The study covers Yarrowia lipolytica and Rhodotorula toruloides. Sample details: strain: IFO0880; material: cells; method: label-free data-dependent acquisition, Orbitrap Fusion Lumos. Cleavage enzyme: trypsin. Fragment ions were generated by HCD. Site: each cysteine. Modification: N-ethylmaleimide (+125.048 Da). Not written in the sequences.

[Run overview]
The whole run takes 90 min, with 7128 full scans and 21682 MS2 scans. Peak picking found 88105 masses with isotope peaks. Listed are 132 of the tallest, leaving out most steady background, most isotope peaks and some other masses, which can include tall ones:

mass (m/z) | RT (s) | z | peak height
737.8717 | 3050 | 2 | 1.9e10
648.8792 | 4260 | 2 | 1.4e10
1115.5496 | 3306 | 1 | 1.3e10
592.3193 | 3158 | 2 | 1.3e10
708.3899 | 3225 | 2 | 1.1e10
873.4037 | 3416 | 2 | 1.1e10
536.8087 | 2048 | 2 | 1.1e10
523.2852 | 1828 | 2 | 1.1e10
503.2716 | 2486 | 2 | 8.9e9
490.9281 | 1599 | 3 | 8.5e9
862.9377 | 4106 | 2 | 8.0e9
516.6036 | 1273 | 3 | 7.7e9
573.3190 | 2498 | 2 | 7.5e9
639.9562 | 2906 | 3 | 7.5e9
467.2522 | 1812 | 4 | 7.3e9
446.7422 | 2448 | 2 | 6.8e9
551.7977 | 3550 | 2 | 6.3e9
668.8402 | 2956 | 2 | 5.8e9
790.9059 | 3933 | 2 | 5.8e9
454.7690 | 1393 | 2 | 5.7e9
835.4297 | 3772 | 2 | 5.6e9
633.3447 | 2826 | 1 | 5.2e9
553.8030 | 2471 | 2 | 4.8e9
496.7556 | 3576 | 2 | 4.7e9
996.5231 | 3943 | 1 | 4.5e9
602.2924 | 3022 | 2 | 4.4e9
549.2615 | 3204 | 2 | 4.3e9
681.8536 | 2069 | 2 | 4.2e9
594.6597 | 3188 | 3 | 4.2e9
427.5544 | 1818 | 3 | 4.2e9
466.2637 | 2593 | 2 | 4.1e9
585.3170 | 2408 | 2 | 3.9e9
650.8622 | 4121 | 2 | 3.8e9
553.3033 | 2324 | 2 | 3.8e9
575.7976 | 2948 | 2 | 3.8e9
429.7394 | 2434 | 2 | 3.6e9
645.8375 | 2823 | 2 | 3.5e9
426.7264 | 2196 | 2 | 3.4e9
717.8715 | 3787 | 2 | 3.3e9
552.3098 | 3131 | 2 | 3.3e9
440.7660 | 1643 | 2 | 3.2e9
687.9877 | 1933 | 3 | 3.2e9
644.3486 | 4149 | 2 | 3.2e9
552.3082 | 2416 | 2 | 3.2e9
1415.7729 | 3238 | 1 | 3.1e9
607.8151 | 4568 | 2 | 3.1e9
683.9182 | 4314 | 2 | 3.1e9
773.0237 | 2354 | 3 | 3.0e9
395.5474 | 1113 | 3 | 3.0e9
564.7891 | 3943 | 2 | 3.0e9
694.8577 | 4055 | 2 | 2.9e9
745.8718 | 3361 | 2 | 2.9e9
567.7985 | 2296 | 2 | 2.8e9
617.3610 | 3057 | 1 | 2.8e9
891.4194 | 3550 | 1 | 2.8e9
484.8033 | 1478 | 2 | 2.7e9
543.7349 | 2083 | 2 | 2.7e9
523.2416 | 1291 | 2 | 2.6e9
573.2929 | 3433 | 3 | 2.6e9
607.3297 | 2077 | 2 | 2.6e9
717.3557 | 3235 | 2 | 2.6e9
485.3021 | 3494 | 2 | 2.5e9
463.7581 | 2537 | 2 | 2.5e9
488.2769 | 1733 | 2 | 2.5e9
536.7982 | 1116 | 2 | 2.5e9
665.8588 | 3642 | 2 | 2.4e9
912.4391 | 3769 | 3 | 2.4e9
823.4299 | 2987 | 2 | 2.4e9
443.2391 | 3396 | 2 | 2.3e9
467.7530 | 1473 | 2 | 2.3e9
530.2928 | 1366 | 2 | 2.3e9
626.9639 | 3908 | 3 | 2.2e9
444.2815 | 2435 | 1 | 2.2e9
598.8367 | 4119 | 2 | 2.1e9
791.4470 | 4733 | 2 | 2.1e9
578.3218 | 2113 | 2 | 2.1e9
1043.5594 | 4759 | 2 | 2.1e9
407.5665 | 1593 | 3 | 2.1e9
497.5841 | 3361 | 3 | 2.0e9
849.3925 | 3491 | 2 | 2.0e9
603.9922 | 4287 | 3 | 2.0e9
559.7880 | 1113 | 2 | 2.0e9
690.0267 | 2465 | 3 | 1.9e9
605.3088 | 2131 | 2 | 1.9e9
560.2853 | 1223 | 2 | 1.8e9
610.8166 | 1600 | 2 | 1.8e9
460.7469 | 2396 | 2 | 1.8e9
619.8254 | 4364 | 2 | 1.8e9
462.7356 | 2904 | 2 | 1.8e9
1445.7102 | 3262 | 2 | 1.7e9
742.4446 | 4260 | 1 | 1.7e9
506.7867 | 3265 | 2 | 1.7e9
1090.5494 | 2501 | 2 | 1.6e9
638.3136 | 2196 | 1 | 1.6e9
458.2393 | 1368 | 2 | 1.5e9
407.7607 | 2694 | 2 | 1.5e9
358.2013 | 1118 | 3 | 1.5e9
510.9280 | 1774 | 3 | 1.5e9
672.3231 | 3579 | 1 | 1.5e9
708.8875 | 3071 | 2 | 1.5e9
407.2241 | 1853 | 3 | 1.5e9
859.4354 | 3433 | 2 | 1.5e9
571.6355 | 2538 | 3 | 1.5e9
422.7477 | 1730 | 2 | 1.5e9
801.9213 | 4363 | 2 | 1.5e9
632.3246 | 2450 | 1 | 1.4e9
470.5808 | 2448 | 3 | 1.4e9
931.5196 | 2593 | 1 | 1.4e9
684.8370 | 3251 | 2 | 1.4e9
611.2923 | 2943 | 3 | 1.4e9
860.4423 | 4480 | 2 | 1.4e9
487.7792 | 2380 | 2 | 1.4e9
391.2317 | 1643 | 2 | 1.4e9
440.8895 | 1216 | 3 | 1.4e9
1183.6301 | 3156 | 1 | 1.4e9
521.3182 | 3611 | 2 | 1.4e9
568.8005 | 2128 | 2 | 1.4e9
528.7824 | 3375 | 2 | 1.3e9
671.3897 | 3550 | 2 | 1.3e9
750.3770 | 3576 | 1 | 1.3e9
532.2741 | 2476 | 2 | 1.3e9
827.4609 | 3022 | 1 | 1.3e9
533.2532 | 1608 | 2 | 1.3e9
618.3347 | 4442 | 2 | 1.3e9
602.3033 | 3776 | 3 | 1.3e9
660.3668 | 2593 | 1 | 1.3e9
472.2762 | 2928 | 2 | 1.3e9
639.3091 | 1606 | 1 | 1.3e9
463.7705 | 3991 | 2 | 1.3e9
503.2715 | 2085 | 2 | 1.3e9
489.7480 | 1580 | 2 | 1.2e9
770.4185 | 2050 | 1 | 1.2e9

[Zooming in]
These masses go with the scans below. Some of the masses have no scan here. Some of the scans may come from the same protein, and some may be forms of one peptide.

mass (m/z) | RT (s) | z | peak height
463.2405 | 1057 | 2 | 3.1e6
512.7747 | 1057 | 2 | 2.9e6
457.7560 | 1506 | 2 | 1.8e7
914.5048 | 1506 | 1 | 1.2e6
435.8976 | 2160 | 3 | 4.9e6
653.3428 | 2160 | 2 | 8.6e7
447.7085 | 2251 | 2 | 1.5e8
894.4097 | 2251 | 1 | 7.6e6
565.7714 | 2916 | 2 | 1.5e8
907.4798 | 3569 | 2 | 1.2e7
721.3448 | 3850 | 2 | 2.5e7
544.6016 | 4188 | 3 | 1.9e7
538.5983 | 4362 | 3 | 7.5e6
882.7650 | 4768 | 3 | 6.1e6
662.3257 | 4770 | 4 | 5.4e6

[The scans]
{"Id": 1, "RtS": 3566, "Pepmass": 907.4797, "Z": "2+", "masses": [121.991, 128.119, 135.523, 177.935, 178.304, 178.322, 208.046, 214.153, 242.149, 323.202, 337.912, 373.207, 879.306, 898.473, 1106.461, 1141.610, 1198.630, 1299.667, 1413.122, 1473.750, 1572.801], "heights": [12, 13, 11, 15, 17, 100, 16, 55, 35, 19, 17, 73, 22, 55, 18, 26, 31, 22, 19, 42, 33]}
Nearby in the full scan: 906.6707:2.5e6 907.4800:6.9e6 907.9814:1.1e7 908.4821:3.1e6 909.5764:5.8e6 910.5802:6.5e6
Candidate peptides:
1. QIVSSTGALDLQ(deam)QVPEK (45%)
2. QIVSSTGALDLQQ(deam)VPEK (40%)
3. anything else (15%)
Positional isomers that this scan does not fully resolve.
Source protein: Dihydrolipoyl dehydrogenase (AAT19DRAFT_10040, A0A2T0A1Q7)
Fragment assignments, assuming the first: a2 (214.153), b2 (242.149), b3-H2O (323.202), y3 (373.207), precursor-H2O^2 (898.473), y10 (1141.610), y11 (1198.630), y12 (1299.667), y14 (1473.750), y15 (1572.801)

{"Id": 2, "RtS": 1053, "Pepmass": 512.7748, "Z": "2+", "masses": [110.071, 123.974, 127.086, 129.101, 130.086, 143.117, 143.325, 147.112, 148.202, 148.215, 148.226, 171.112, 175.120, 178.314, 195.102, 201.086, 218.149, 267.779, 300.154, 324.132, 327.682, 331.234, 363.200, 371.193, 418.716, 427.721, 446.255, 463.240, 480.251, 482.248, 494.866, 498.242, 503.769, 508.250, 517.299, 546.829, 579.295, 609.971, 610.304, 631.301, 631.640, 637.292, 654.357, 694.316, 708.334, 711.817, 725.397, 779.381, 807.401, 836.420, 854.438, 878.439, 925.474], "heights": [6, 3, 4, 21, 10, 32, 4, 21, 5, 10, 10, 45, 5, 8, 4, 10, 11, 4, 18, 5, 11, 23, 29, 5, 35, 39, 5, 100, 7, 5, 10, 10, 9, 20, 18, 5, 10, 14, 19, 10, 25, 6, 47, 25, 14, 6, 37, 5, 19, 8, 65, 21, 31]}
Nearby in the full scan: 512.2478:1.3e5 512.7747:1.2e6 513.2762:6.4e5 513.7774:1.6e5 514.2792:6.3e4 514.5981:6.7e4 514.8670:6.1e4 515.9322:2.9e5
Candidate peptides:
1. VAEAHADLAK (99%)
Source protein: BY PROTMAP: gi|472588017|gb|EMS25513.1| PH domain containing protein [Rhodosporidium toruloides NP11] gi|647401479|emb|CDR47744.1| RHTO0S15e01442g1_1 [Rhodosporidium toruloides] (FGENESH: predicted gene_7.474, A0A0K3CH19)
Fragment assignments: Imm-H (110.071), y1-H2O (129.101), y1-NH3 (130.086), a2 (143.117), y1 (147.112), b2 (171.112), internal AE (201.086), y2 (218.149), b3 (300.154), internal HAD (324.132), y6^2 (327.682), y3 (331.234), y7^2 (363.200), b4 (371.193), y8-H2O^2 (418.716), y8^2 (427.721), y4 (446.255), y9^2 (463.240), precursor-H2O^2 (503.769), b5 (508.250), y5 (517.299), b6 (579.295), y6 (654.357), b7 (694.316), y7 (725.397), b8 (807.401), y8-H2O (836.420), y8 (854.438), b9 (878.439), y9 (925.474)

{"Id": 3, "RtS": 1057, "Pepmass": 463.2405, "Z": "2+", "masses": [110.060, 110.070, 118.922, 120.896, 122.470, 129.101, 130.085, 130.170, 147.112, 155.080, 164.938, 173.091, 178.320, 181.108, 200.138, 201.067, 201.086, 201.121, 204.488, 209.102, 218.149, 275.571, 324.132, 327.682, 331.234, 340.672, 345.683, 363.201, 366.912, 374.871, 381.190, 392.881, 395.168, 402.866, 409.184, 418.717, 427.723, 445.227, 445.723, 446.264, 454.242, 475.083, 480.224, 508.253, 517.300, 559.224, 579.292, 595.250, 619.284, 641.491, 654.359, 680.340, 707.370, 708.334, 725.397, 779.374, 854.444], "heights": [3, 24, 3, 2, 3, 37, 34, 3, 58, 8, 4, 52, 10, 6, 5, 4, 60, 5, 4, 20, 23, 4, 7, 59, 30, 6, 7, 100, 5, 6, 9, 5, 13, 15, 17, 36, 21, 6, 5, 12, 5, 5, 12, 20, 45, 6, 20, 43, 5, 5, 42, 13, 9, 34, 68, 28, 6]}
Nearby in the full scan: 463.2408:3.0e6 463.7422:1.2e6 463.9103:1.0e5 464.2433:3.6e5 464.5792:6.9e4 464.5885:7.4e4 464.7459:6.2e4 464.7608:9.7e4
Against scan 2, the neutral mass is about 99.07 Da lighter. The two peak together, so the shorter may have broken off the longer in the ion source. Shared peaks include scan 2's y4, y5, y6, y6^2, y7, y7^2, y8 and y8^2. Shifted by that mass: that scan's b3 to 201.086 (b2 here), b5 to 409.184 (b4 here), b6 to 480.224 (b5 here), b7 to 595.250 (b6 here), b8 to 708.334 (b7 here).
Candidate peptides:
1. AEAHADLAK (99%)
Source protein: BY PROTMAP: gi|472588017|gb|EMS25513.1| PH domain containing protein [Rhodosporidium toruloides NP11] gi|647401479|emb|CDR47744.1| RHTO0S15e01442g1_1 [Rhodosporidium toruloides] (FGENESH: predicted gene_7.474, A0A0K3CH19)
Fragment assignments: Imm-H (110.070), y1-H2O (129.101), y1-NH3 (130.085), y1 (147.112), a2 (173.091), internal AH-CO (181.108), y2-H2O (200.138), b2 (201.086), y2-NH3 (201.121), internal AH (209.102), y2 (218.149), internal HAD (324.132), y6^2 (327.682), y3 (331.234), y7^2 (363.201), a4 (381.190), internal AHAD (395.168), b4 (409.184), y8-H2O^2 (418.717), y8^2 (427.723), y4 (446.264), precursor-H2O^2 (454.242), b5 (480.224), y5 (517.300), b6 (595.250), y6 (654.359), a7 (680.340), b7 (708.334), y7 (725.397), b8 (779.374), y8 (854.444)

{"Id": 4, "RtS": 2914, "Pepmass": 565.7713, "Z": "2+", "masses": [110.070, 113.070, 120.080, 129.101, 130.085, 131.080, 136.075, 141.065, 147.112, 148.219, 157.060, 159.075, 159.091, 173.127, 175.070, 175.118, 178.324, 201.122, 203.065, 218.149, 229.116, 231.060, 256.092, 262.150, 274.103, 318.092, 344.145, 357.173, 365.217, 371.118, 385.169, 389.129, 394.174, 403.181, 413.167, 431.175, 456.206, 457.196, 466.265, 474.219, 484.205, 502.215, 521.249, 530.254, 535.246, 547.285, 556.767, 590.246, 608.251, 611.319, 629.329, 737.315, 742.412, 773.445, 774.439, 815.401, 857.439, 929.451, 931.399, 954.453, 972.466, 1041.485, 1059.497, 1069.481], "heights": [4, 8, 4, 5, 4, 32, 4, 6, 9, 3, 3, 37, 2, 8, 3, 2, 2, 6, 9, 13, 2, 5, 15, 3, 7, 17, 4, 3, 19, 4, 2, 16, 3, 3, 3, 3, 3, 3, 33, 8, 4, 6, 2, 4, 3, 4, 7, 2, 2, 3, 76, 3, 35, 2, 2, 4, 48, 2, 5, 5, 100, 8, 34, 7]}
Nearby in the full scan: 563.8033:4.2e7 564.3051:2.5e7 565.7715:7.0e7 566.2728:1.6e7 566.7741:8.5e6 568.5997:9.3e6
Candidate peptides:
1. ASDDLYTFAK (99%)
Source protein: Cohesin-associated protein Pds5 (AAT19DRAFT_9437, A0A2T0A261)
Fragment assignments: Imm-F (120.080), y1-H2O (129.101), y1-NH3 (130.085), a2 (131.080), Imm-Y (136.075), b2-H2O (141.065), y1 (147.112), b2 (159.075), internal SD-CO (175.070), y2-NH3 (201.122), internal SD (203.065), y2 (218.149), internal DL (229.116), internal DD (231.060), b3-H2O (256.092), b3 (274.103), internal SDD (318.092), internal DDL (344.145), y3 (365.217), b4-H2O (371.118), b4 (389.129), internal SDDL (431.175), y4 (466.265), a5 (474.219), b5-H2O (484.205), b5 (502.215), y9-H2O^2 (521.249), y9^2 (530.254), precursor-H2O^2 (556.767), y5-H2O (611.319), y5 (629.329), y6 (742.412), y7 (857.439), y8-H2O (954.453), y8 (972.466), y9-H2O (1041.485), y9 (1059.497)

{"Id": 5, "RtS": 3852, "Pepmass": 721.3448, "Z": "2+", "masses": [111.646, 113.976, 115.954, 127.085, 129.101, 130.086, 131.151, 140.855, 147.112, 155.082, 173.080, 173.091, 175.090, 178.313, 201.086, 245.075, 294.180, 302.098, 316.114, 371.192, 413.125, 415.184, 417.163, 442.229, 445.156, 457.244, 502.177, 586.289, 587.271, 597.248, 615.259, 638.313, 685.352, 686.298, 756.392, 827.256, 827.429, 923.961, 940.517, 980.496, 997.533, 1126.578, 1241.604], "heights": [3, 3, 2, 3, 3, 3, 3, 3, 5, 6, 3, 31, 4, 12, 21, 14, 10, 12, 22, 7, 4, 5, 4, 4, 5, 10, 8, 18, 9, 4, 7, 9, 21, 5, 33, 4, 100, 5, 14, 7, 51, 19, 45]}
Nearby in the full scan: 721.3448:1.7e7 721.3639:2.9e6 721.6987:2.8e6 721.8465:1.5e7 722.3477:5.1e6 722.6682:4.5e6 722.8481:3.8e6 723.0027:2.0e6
Candidate peptides:
1. AEDEGIAAVEYFK (99%)
Source protein: Dihydrolipoyl dehydrogenase (AAT19DRAFT_10040, A0A2T0A1Q7)
Fragment assignments: y1-H2O (129.101), y1-NH3 (130.086), y1 (147.112), a2 (173.091), b2 (201.086), internal ED (245.075), y2 (294.180), internal DEG (302.098), b3 (316.114), internal EGIA (371.192), internal DEGI (415.184), a4 (417.163), b4 (445.156), y3 (457.244), b5 (502.177), y4 (586.289), b6-H2O (597.248), b6 (615.259), y5 (685.352), b7 (686.298), y6 (756.392), y7 (827.429), y8 (940.517), y9 (997.533), y10 (1126.578), y11 (1241.604)

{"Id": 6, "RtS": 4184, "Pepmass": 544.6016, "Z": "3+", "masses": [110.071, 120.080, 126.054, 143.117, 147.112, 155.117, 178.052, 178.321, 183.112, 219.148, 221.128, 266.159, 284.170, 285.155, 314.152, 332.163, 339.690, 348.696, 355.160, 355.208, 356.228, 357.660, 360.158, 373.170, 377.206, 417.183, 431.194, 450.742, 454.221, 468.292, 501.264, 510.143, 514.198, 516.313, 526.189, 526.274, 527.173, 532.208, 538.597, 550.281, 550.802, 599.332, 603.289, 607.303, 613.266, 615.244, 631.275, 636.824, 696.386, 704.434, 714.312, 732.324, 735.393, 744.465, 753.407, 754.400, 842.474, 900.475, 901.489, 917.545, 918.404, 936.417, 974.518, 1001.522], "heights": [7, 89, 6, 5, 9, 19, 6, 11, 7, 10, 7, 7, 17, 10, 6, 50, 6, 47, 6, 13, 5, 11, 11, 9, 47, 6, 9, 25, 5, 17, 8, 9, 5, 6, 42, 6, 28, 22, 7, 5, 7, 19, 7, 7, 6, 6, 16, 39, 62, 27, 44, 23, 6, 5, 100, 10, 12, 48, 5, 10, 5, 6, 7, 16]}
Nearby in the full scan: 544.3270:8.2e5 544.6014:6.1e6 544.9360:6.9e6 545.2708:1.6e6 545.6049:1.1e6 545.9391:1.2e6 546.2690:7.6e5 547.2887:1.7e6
Candidate peptides:
1. CIGDVTFGPM(ox)LAHK via the M+2 peak (35%)
2. CIGDVTFGP(ox)MLAHK via the M+2 peak (25%)
3. anything else (40%)
Positional isomers that this scan does not fully resolve.
Source protein: Dihydrolipoyl dehydrogenase (AAT19DRAFT_10040, A0A2T0A1Q7), if the peptide is right
Fragment assignments, assuming the first: Imm-H (110.071), Imm-F (120.080), y1 (147.112), y2-H2O (266.159), y2 (284.170), a2 (314.152), internal M(ox)LA (332.163), y3 (355.208), internal GDVT (373.170), y4 (468.292), b4 (514.198), y10-NH3^2 (550.281), y11-H2O^2 (607.303), b5 (613.266), b6 (714.312), b8 (918.404)

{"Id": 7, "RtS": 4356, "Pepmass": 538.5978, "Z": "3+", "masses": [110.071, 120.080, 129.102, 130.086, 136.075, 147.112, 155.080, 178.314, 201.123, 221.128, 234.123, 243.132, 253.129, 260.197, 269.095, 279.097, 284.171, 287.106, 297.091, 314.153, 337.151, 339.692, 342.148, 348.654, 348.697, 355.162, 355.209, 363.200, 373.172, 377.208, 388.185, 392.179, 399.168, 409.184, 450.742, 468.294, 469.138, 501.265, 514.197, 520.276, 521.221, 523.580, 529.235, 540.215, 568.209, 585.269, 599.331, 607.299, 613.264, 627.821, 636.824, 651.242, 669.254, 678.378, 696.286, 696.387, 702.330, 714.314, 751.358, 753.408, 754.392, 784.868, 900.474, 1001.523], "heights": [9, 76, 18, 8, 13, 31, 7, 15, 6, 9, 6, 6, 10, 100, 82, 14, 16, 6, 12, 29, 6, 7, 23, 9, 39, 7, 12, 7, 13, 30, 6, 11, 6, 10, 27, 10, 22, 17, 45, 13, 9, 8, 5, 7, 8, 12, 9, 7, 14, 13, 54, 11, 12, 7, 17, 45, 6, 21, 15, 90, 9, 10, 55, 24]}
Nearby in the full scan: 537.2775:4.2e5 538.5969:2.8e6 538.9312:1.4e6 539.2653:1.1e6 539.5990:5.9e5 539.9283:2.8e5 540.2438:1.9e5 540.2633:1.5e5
Candidate peptides:
1. CIGDVTFGPMLAHK (99%)
Source protein: Dihydrolipoyl dehydrogenase (AAT19DRAFT_10040, A0A2T0A1Q7)
Fragment assignments: Imm-H (110.071), Imm-F (120.080), y1-H2O (129.102), y1-NH3 (130.086), y1 (147.112), internal GP (155.080), internal VT (201.123), y2 (284.171), a2 (314.153), b2 (342.148), y6^2 (348.697), y3 (355.209), internal GDVT (373.172), y7^2 (377.208), b3 (399.168), y8^2 (450.742), y4 (468.294), y9^2 (501.265), b4 (514.197), a5 (585.269), y5 (599.331), b5 (613.264), y12-H2O^2 (627.821), y12^2 (636.824), y6 (696.387), b6 (714.314), y7 (753.408), y8 (900.474), y9 (1001.523)

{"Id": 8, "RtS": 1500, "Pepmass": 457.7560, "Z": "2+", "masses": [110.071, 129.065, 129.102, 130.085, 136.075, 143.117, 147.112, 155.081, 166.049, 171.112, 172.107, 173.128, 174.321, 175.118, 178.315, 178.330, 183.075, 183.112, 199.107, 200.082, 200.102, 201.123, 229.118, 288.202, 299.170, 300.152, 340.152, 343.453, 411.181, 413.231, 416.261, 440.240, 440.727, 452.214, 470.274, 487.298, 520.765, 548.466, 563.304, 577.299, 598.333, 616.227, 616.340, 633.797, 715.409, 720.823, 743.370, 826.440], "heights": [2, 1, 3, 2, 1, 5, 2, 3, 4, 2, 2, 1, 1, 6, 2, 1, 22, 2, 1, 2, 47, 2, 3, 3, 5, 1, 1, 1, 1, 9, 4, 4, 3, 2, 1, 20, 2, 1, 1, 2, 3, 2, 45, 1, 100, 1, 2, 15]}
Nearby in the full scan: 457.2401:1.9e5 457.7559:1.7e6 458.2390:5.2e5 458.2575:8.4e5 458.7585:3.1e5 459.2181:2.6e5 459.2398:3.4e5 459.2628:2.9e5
Candidate peptides:
1. AQVEAQLR (99%)
Source protein: BY PROTMAP: gi|472588017|gb|EMS25513.1| PH domain containing protein [Rhodosporidium toruloides NP11] gi|647401479|emb|CDR47744.1| RHTO0S15e01442g1_1 [Rhodosporidium toruloides] (FGENESH: predicted gene_7.474, A0A0K3CH19)
Fragment assignments: a2 (172.107), y1 (175.118), b2-NH3 (183.075), b2 (200.102), internal VE-CO (201.123), internal VE (229.118), y2 (288.202), b3 (299.170), internal VEA (300.152), y7-H2O^2 (413.231), y3 (416.261), y4-NH3 (470.274), y4 (487.298), y5-H2O (598.333), y5 (616.340), y6 (715.409), y7-NH3 (826.440)

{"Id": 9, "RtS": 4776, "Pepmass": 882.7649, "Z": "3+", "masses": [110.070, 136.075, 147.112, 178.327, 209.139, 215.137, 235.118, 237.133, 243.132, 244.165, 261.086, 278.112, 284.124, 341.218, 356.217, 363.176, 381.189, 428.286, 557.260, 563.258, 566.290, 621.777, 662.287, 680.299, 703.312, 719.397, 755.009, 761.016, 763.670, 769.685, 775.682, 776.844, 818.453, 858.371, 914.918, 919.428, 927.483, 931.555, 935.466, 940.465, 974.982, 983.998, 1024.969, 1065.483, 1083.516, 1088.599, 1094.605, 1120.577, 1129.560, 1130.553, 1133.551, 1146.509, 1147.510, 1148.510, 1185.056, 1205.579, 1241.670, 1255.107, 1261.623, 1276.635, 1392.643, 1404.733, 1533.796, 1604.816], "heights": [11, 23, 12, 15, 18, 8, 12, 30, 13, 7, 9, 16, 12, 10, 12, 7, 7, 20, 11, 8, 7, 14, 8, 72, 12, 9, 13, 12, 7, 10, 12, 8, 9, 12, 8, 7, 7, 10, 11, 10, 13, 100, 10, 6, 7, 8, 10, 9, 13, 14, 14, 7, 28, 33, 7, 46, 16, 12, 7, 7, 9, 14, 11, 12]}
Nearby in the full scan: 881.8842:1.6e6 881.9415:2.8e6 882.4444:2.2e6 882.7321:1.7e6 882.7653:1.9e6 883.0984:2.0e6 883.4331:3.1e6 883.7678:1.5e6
Candidate peptides:
1. HVGSPSDPHQAEYFYIVDSLASVK (99%)
Source protein: Cohesin-associated protein Pds5 (AAT19DRAFT_9437, A0A2T0A261)
Fragment assignments: Imm-H (110.070), Imm-Y (136.075), y1 (147.112), a2 (209.139), internal PH (235.118), b2 (237.133), b4-H2O (363.176), b4 (381.189), b11^2 (557.260), internal PHQAE (563.258), b12^2 (621.777), b7-H2O (662.287), b7 (680.299), b13^2 (703.312), y7 (719.397), b14^2 (776.844), y8 (818.453), b15^2 (858.371), b16^2 (914.918), y9 (931.555), y16^2 (935.466), y17-H2O^2 (974.982), y17^2 (983.998), b19^2 (1065.483), y10 (1094.605), y20^2 (1133.551), y22^2 (1205.579), y11 (1241.670), y23^2 (1255.107), y12 (1404.733), y13 (1533.796), y14 (1604.816)

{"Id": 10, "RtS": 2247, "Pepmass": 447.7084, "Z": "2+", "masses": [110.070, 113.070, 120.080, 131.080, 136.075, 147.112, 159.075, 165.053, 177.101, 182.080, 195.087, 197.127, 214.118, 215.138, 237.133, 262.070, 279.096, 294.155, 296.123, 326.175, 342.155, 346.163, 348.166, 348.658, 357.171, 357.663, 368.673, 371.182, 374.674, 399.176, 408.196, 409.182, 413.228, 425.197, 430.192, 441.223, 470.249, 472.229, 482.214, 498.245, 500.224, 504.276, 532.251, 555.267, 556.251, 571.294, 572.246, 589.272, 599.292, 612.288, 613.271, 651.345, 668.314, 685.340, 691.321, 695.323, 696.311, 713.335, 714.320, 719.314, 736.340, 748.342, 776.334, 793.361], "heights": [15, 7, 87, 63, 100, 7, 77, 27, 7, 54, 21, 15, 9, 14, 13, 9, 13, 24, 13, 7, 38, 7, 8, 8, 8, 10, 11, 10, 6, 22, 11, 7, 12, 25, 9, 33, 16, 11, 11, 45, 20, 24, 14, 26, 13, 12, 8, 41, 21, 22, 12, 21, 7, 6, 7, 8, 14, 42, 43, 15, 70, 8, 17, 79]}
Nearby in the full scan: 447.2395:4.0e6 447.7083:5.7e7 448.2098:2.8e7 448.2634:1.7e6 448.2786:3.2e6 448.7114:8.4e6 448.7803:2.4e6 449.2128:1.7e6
Candidate peptides:
1. TGFGHVNY (99%)
Source protein: Dihydrolipoyl dehydrogenase (AAT19DRAFT_10040, A0A2T0A1Q7)
Fragment assignments: Imm-H (110.070), Imm-F (120.080), a2 (131.080), Imm-Y (136.075), b2 (159.075), y1 (182.080), internal GH (195.087), internal VN (214.118), internal HV (237.133), y2-NH3 (279.096), internal GHV (294.155), y2 (296.123), internal FGH (342.155), b7-H2O^2 (348.166), b7-NH3^2 (348.658), b7^2 (357.171), y6^2 (368.673), internal GFGH (399.176), internal GHVN (408.196), internal FGHV (441.223), a5 (472.229), b5-H2O (482.214), b5 (500.224), y4 (532.251), a6 (571.294), y5-NH3 (572.246), y5 (589.272), b6 (599.292), a7 (685.340), b7-H2O (695.323), b7-NH3 (696.311), b7 (713.335), y6-NH3 (719.314), y6 (736.340), y7-NH3 (776.334), y7 (793.361)

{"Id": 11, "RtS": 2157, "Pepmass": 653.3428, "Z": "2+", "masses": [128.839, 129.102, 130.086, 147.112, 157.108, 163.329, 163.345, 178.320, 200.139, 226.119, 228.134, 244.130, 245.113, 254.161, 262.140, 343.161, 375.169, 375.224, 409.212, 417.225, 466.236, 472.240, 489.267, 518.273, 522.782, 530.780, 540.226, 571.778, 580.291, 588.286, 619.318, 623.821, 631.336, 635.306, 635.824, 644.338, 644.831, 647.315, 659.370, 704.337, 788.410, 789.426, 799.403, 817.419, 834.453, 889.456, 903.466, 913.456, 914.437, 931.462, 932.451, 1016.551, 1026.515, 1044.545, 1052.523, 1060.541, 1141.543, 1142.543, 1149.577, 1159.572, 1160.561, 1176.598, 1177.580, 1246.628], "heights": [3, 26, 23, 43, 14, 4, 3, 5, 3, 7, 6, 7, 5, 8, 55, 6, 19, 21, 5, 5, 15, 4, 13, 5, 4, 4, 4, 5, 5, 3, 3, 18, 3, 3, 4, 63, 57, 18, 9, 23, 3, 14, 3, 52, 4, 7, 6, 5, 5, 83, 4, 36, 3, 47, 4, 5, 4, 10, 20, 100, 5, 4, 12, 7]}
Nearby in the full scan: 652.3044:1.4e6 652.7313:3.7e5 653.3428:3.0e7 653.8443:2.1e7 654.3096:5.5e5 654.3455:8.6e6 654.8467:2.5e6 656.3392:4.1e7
Candidate peptides:
1. RPYTEGLNLDK (99%)
Source protein: Dihydrolipoyl dehydrogenase (AAT19DRAFT_10040, A0A2T0A1Q7)
Fragment assignments: y1-H2O (129.102), y1-NH3 (130.086), y1 (147.112), internal LN-CO (200.139), internal LN (228.134), y2-H2O (244.130), y2-NH3 (245.113), b2 (254.161), y2 (262.140), internal NLD (343.161), y3 (375.224), b7^2 (409.212), b3 (417.225), b8^2 (466.236), y4-NH3 (472.240), y4 (489.267), b4 (518.273), b9^2 (522.782), b10-NH3^2 (571.778), b10^2 (580.291), a5 (619.318), precursor-H2O^2 (644.338), precursor-NH3^2 (644.831), b5 (647.315), y6 (659.370), b6 (704.337), y7 (788.410), a7 (789.426), b7-H2O (799.403), b7 (817.419), y8 (889.456), a8 (903.466), b8-H2O (913.456), b8-NH3 (914.437), b8 (931.462), a9 (1016.551), b9 (1044.545), y9 (1052.523), b10-NH3 (1142.543), y10 (1149.577), b10 (1159.572)

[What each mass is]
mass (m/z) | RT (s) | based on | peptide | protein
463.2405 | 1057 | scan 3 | AEAHADLAK | BY PROTMAP: gi|472588017|gb|EMS25513.1| PH domain containing protein [Rhodosporidium toruloides NP11] gi|647401479|emb|CDR47744.1| RHTO0S15e01442g1_1 [Rhodosporidium toruloides] (A0A0K3CH19)
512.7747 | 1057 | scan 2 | VAEAHADLAK | BY PROTMAP: gi|472588017|gb|EMS25513.1| PH domain containing protein [Rhodosporidium toruloides NP11] gi|647401479|emb|CDR47744.1| RHTO0S15e01442g1_1 [Rhodosporidium toruloides] (A0A0K3CH19)
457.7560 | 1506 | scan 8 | AQVEAQLR | BY PROTMAP: gi|472588017|gb|EMS25513.1| PH domain containing protein [Rhodosporidium toruloides NP11] gi|647401479|emb|CDR47744.1| RHTO0S15e01442g1_1 [Rhodosporidium toruloides] (A0A0K3CH19)
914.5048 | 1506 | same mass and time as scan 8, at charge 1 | AQVEAQLR | BY PROTMAP: gi|472588017|gb|EMS25513.1| PH domain containing protein [Rhodosporidium toruloides NP11] gi|647401479|emb|CDR47744.1| RHTO0S15e01442g1_1 [Rhodosporidium toruloides] (A0A0K3CH19)
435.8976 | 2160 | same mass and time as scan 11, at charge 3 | RPYTEGLNLDK | Dihydrolipoyl dehydrogenase (A0A2T0A1Q7)
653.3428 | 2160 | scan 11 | RPYTEGLNLDK | Dihydrolipoyl dehydrogenase (A0A2T0A1Q7)
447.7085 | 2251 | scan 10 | TGFGHVNY | Dihydrolipoyl dehydrogenase (A0A2T0A1Q7)
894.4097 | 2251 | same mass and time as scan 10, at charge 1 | TGFGHVNY | Dihydrolipoyl dehydrogenase (A0A2T0A1Q7)
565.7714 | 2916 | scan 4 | ASDDLYTFAK | Cohesin-associated protein Pds5 (A0A2T0A261)
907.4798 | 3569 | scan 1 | QIVSSTGALDLQ(deam)QVPEK (site uncertain) | Dihydrolipoyl dehydrogenase (A0A2T0A1Q7)
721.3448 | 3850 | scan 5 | AEDEGIAAVEYFK | Dihydrolipoyl dehydrogenase (A0A2T0A1Q7)
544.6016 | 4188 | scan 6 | CIGDVTFGPM(ox)LAHK via the M+2 peak (only a guess) | Dihydrolipoyl dehydrogenase (A0A2T0A1Q7), if the peptide is right
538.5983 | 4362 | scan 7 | CIGDVTFGPMLAHK | Dihydrolipoyl dehydrogenase (A0A2T0A1Q7)
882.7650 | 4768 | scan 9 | HVGSPSDPHQAEYFYIVDSLASVK | Cohesin-associated protein Pds5 (A0A2T0A261)
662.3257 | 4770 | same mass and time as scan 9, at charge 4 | HVGSPSDPHQAEYFYIVDSLASVK | Cohesin-associated protein Pds5 (A0A2T0A261)

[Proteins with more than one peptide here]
- Scans 1, 5, 7, 10 and 11: 5 peptides of Dihydrolipoyl dehydrogenase (AAT19DRAFT_10040, A0A2T0A1Q7). These scans cover residues 193-209, 309-319 and 345-379 of its 502 residues. Scan 6 may belong here too.
- Scans 2, 3 and 8: 3 peptides of BY PROTMAP: gi|472588017|gb|EMS25513.1| PH domain containing protein [Rhodosporidium toruloides NP11] gi|647401479|emb|CDR47744.1| RHTO0S15e01442g1_1 [Rhodosporidium toruloides] (FGENESH: predicted gene_7.474, A0A0K3CH19). These scans cover residues 154-163 and 239-246 of its 855 residues.
- Scans 4 and 9: 2 peptides of Cohesin-associated protein Pds5 (AAT19DRAFT_9437, A0A2T0A261). These scans cover residues 104-127 and 654-663 of its 1466 residues.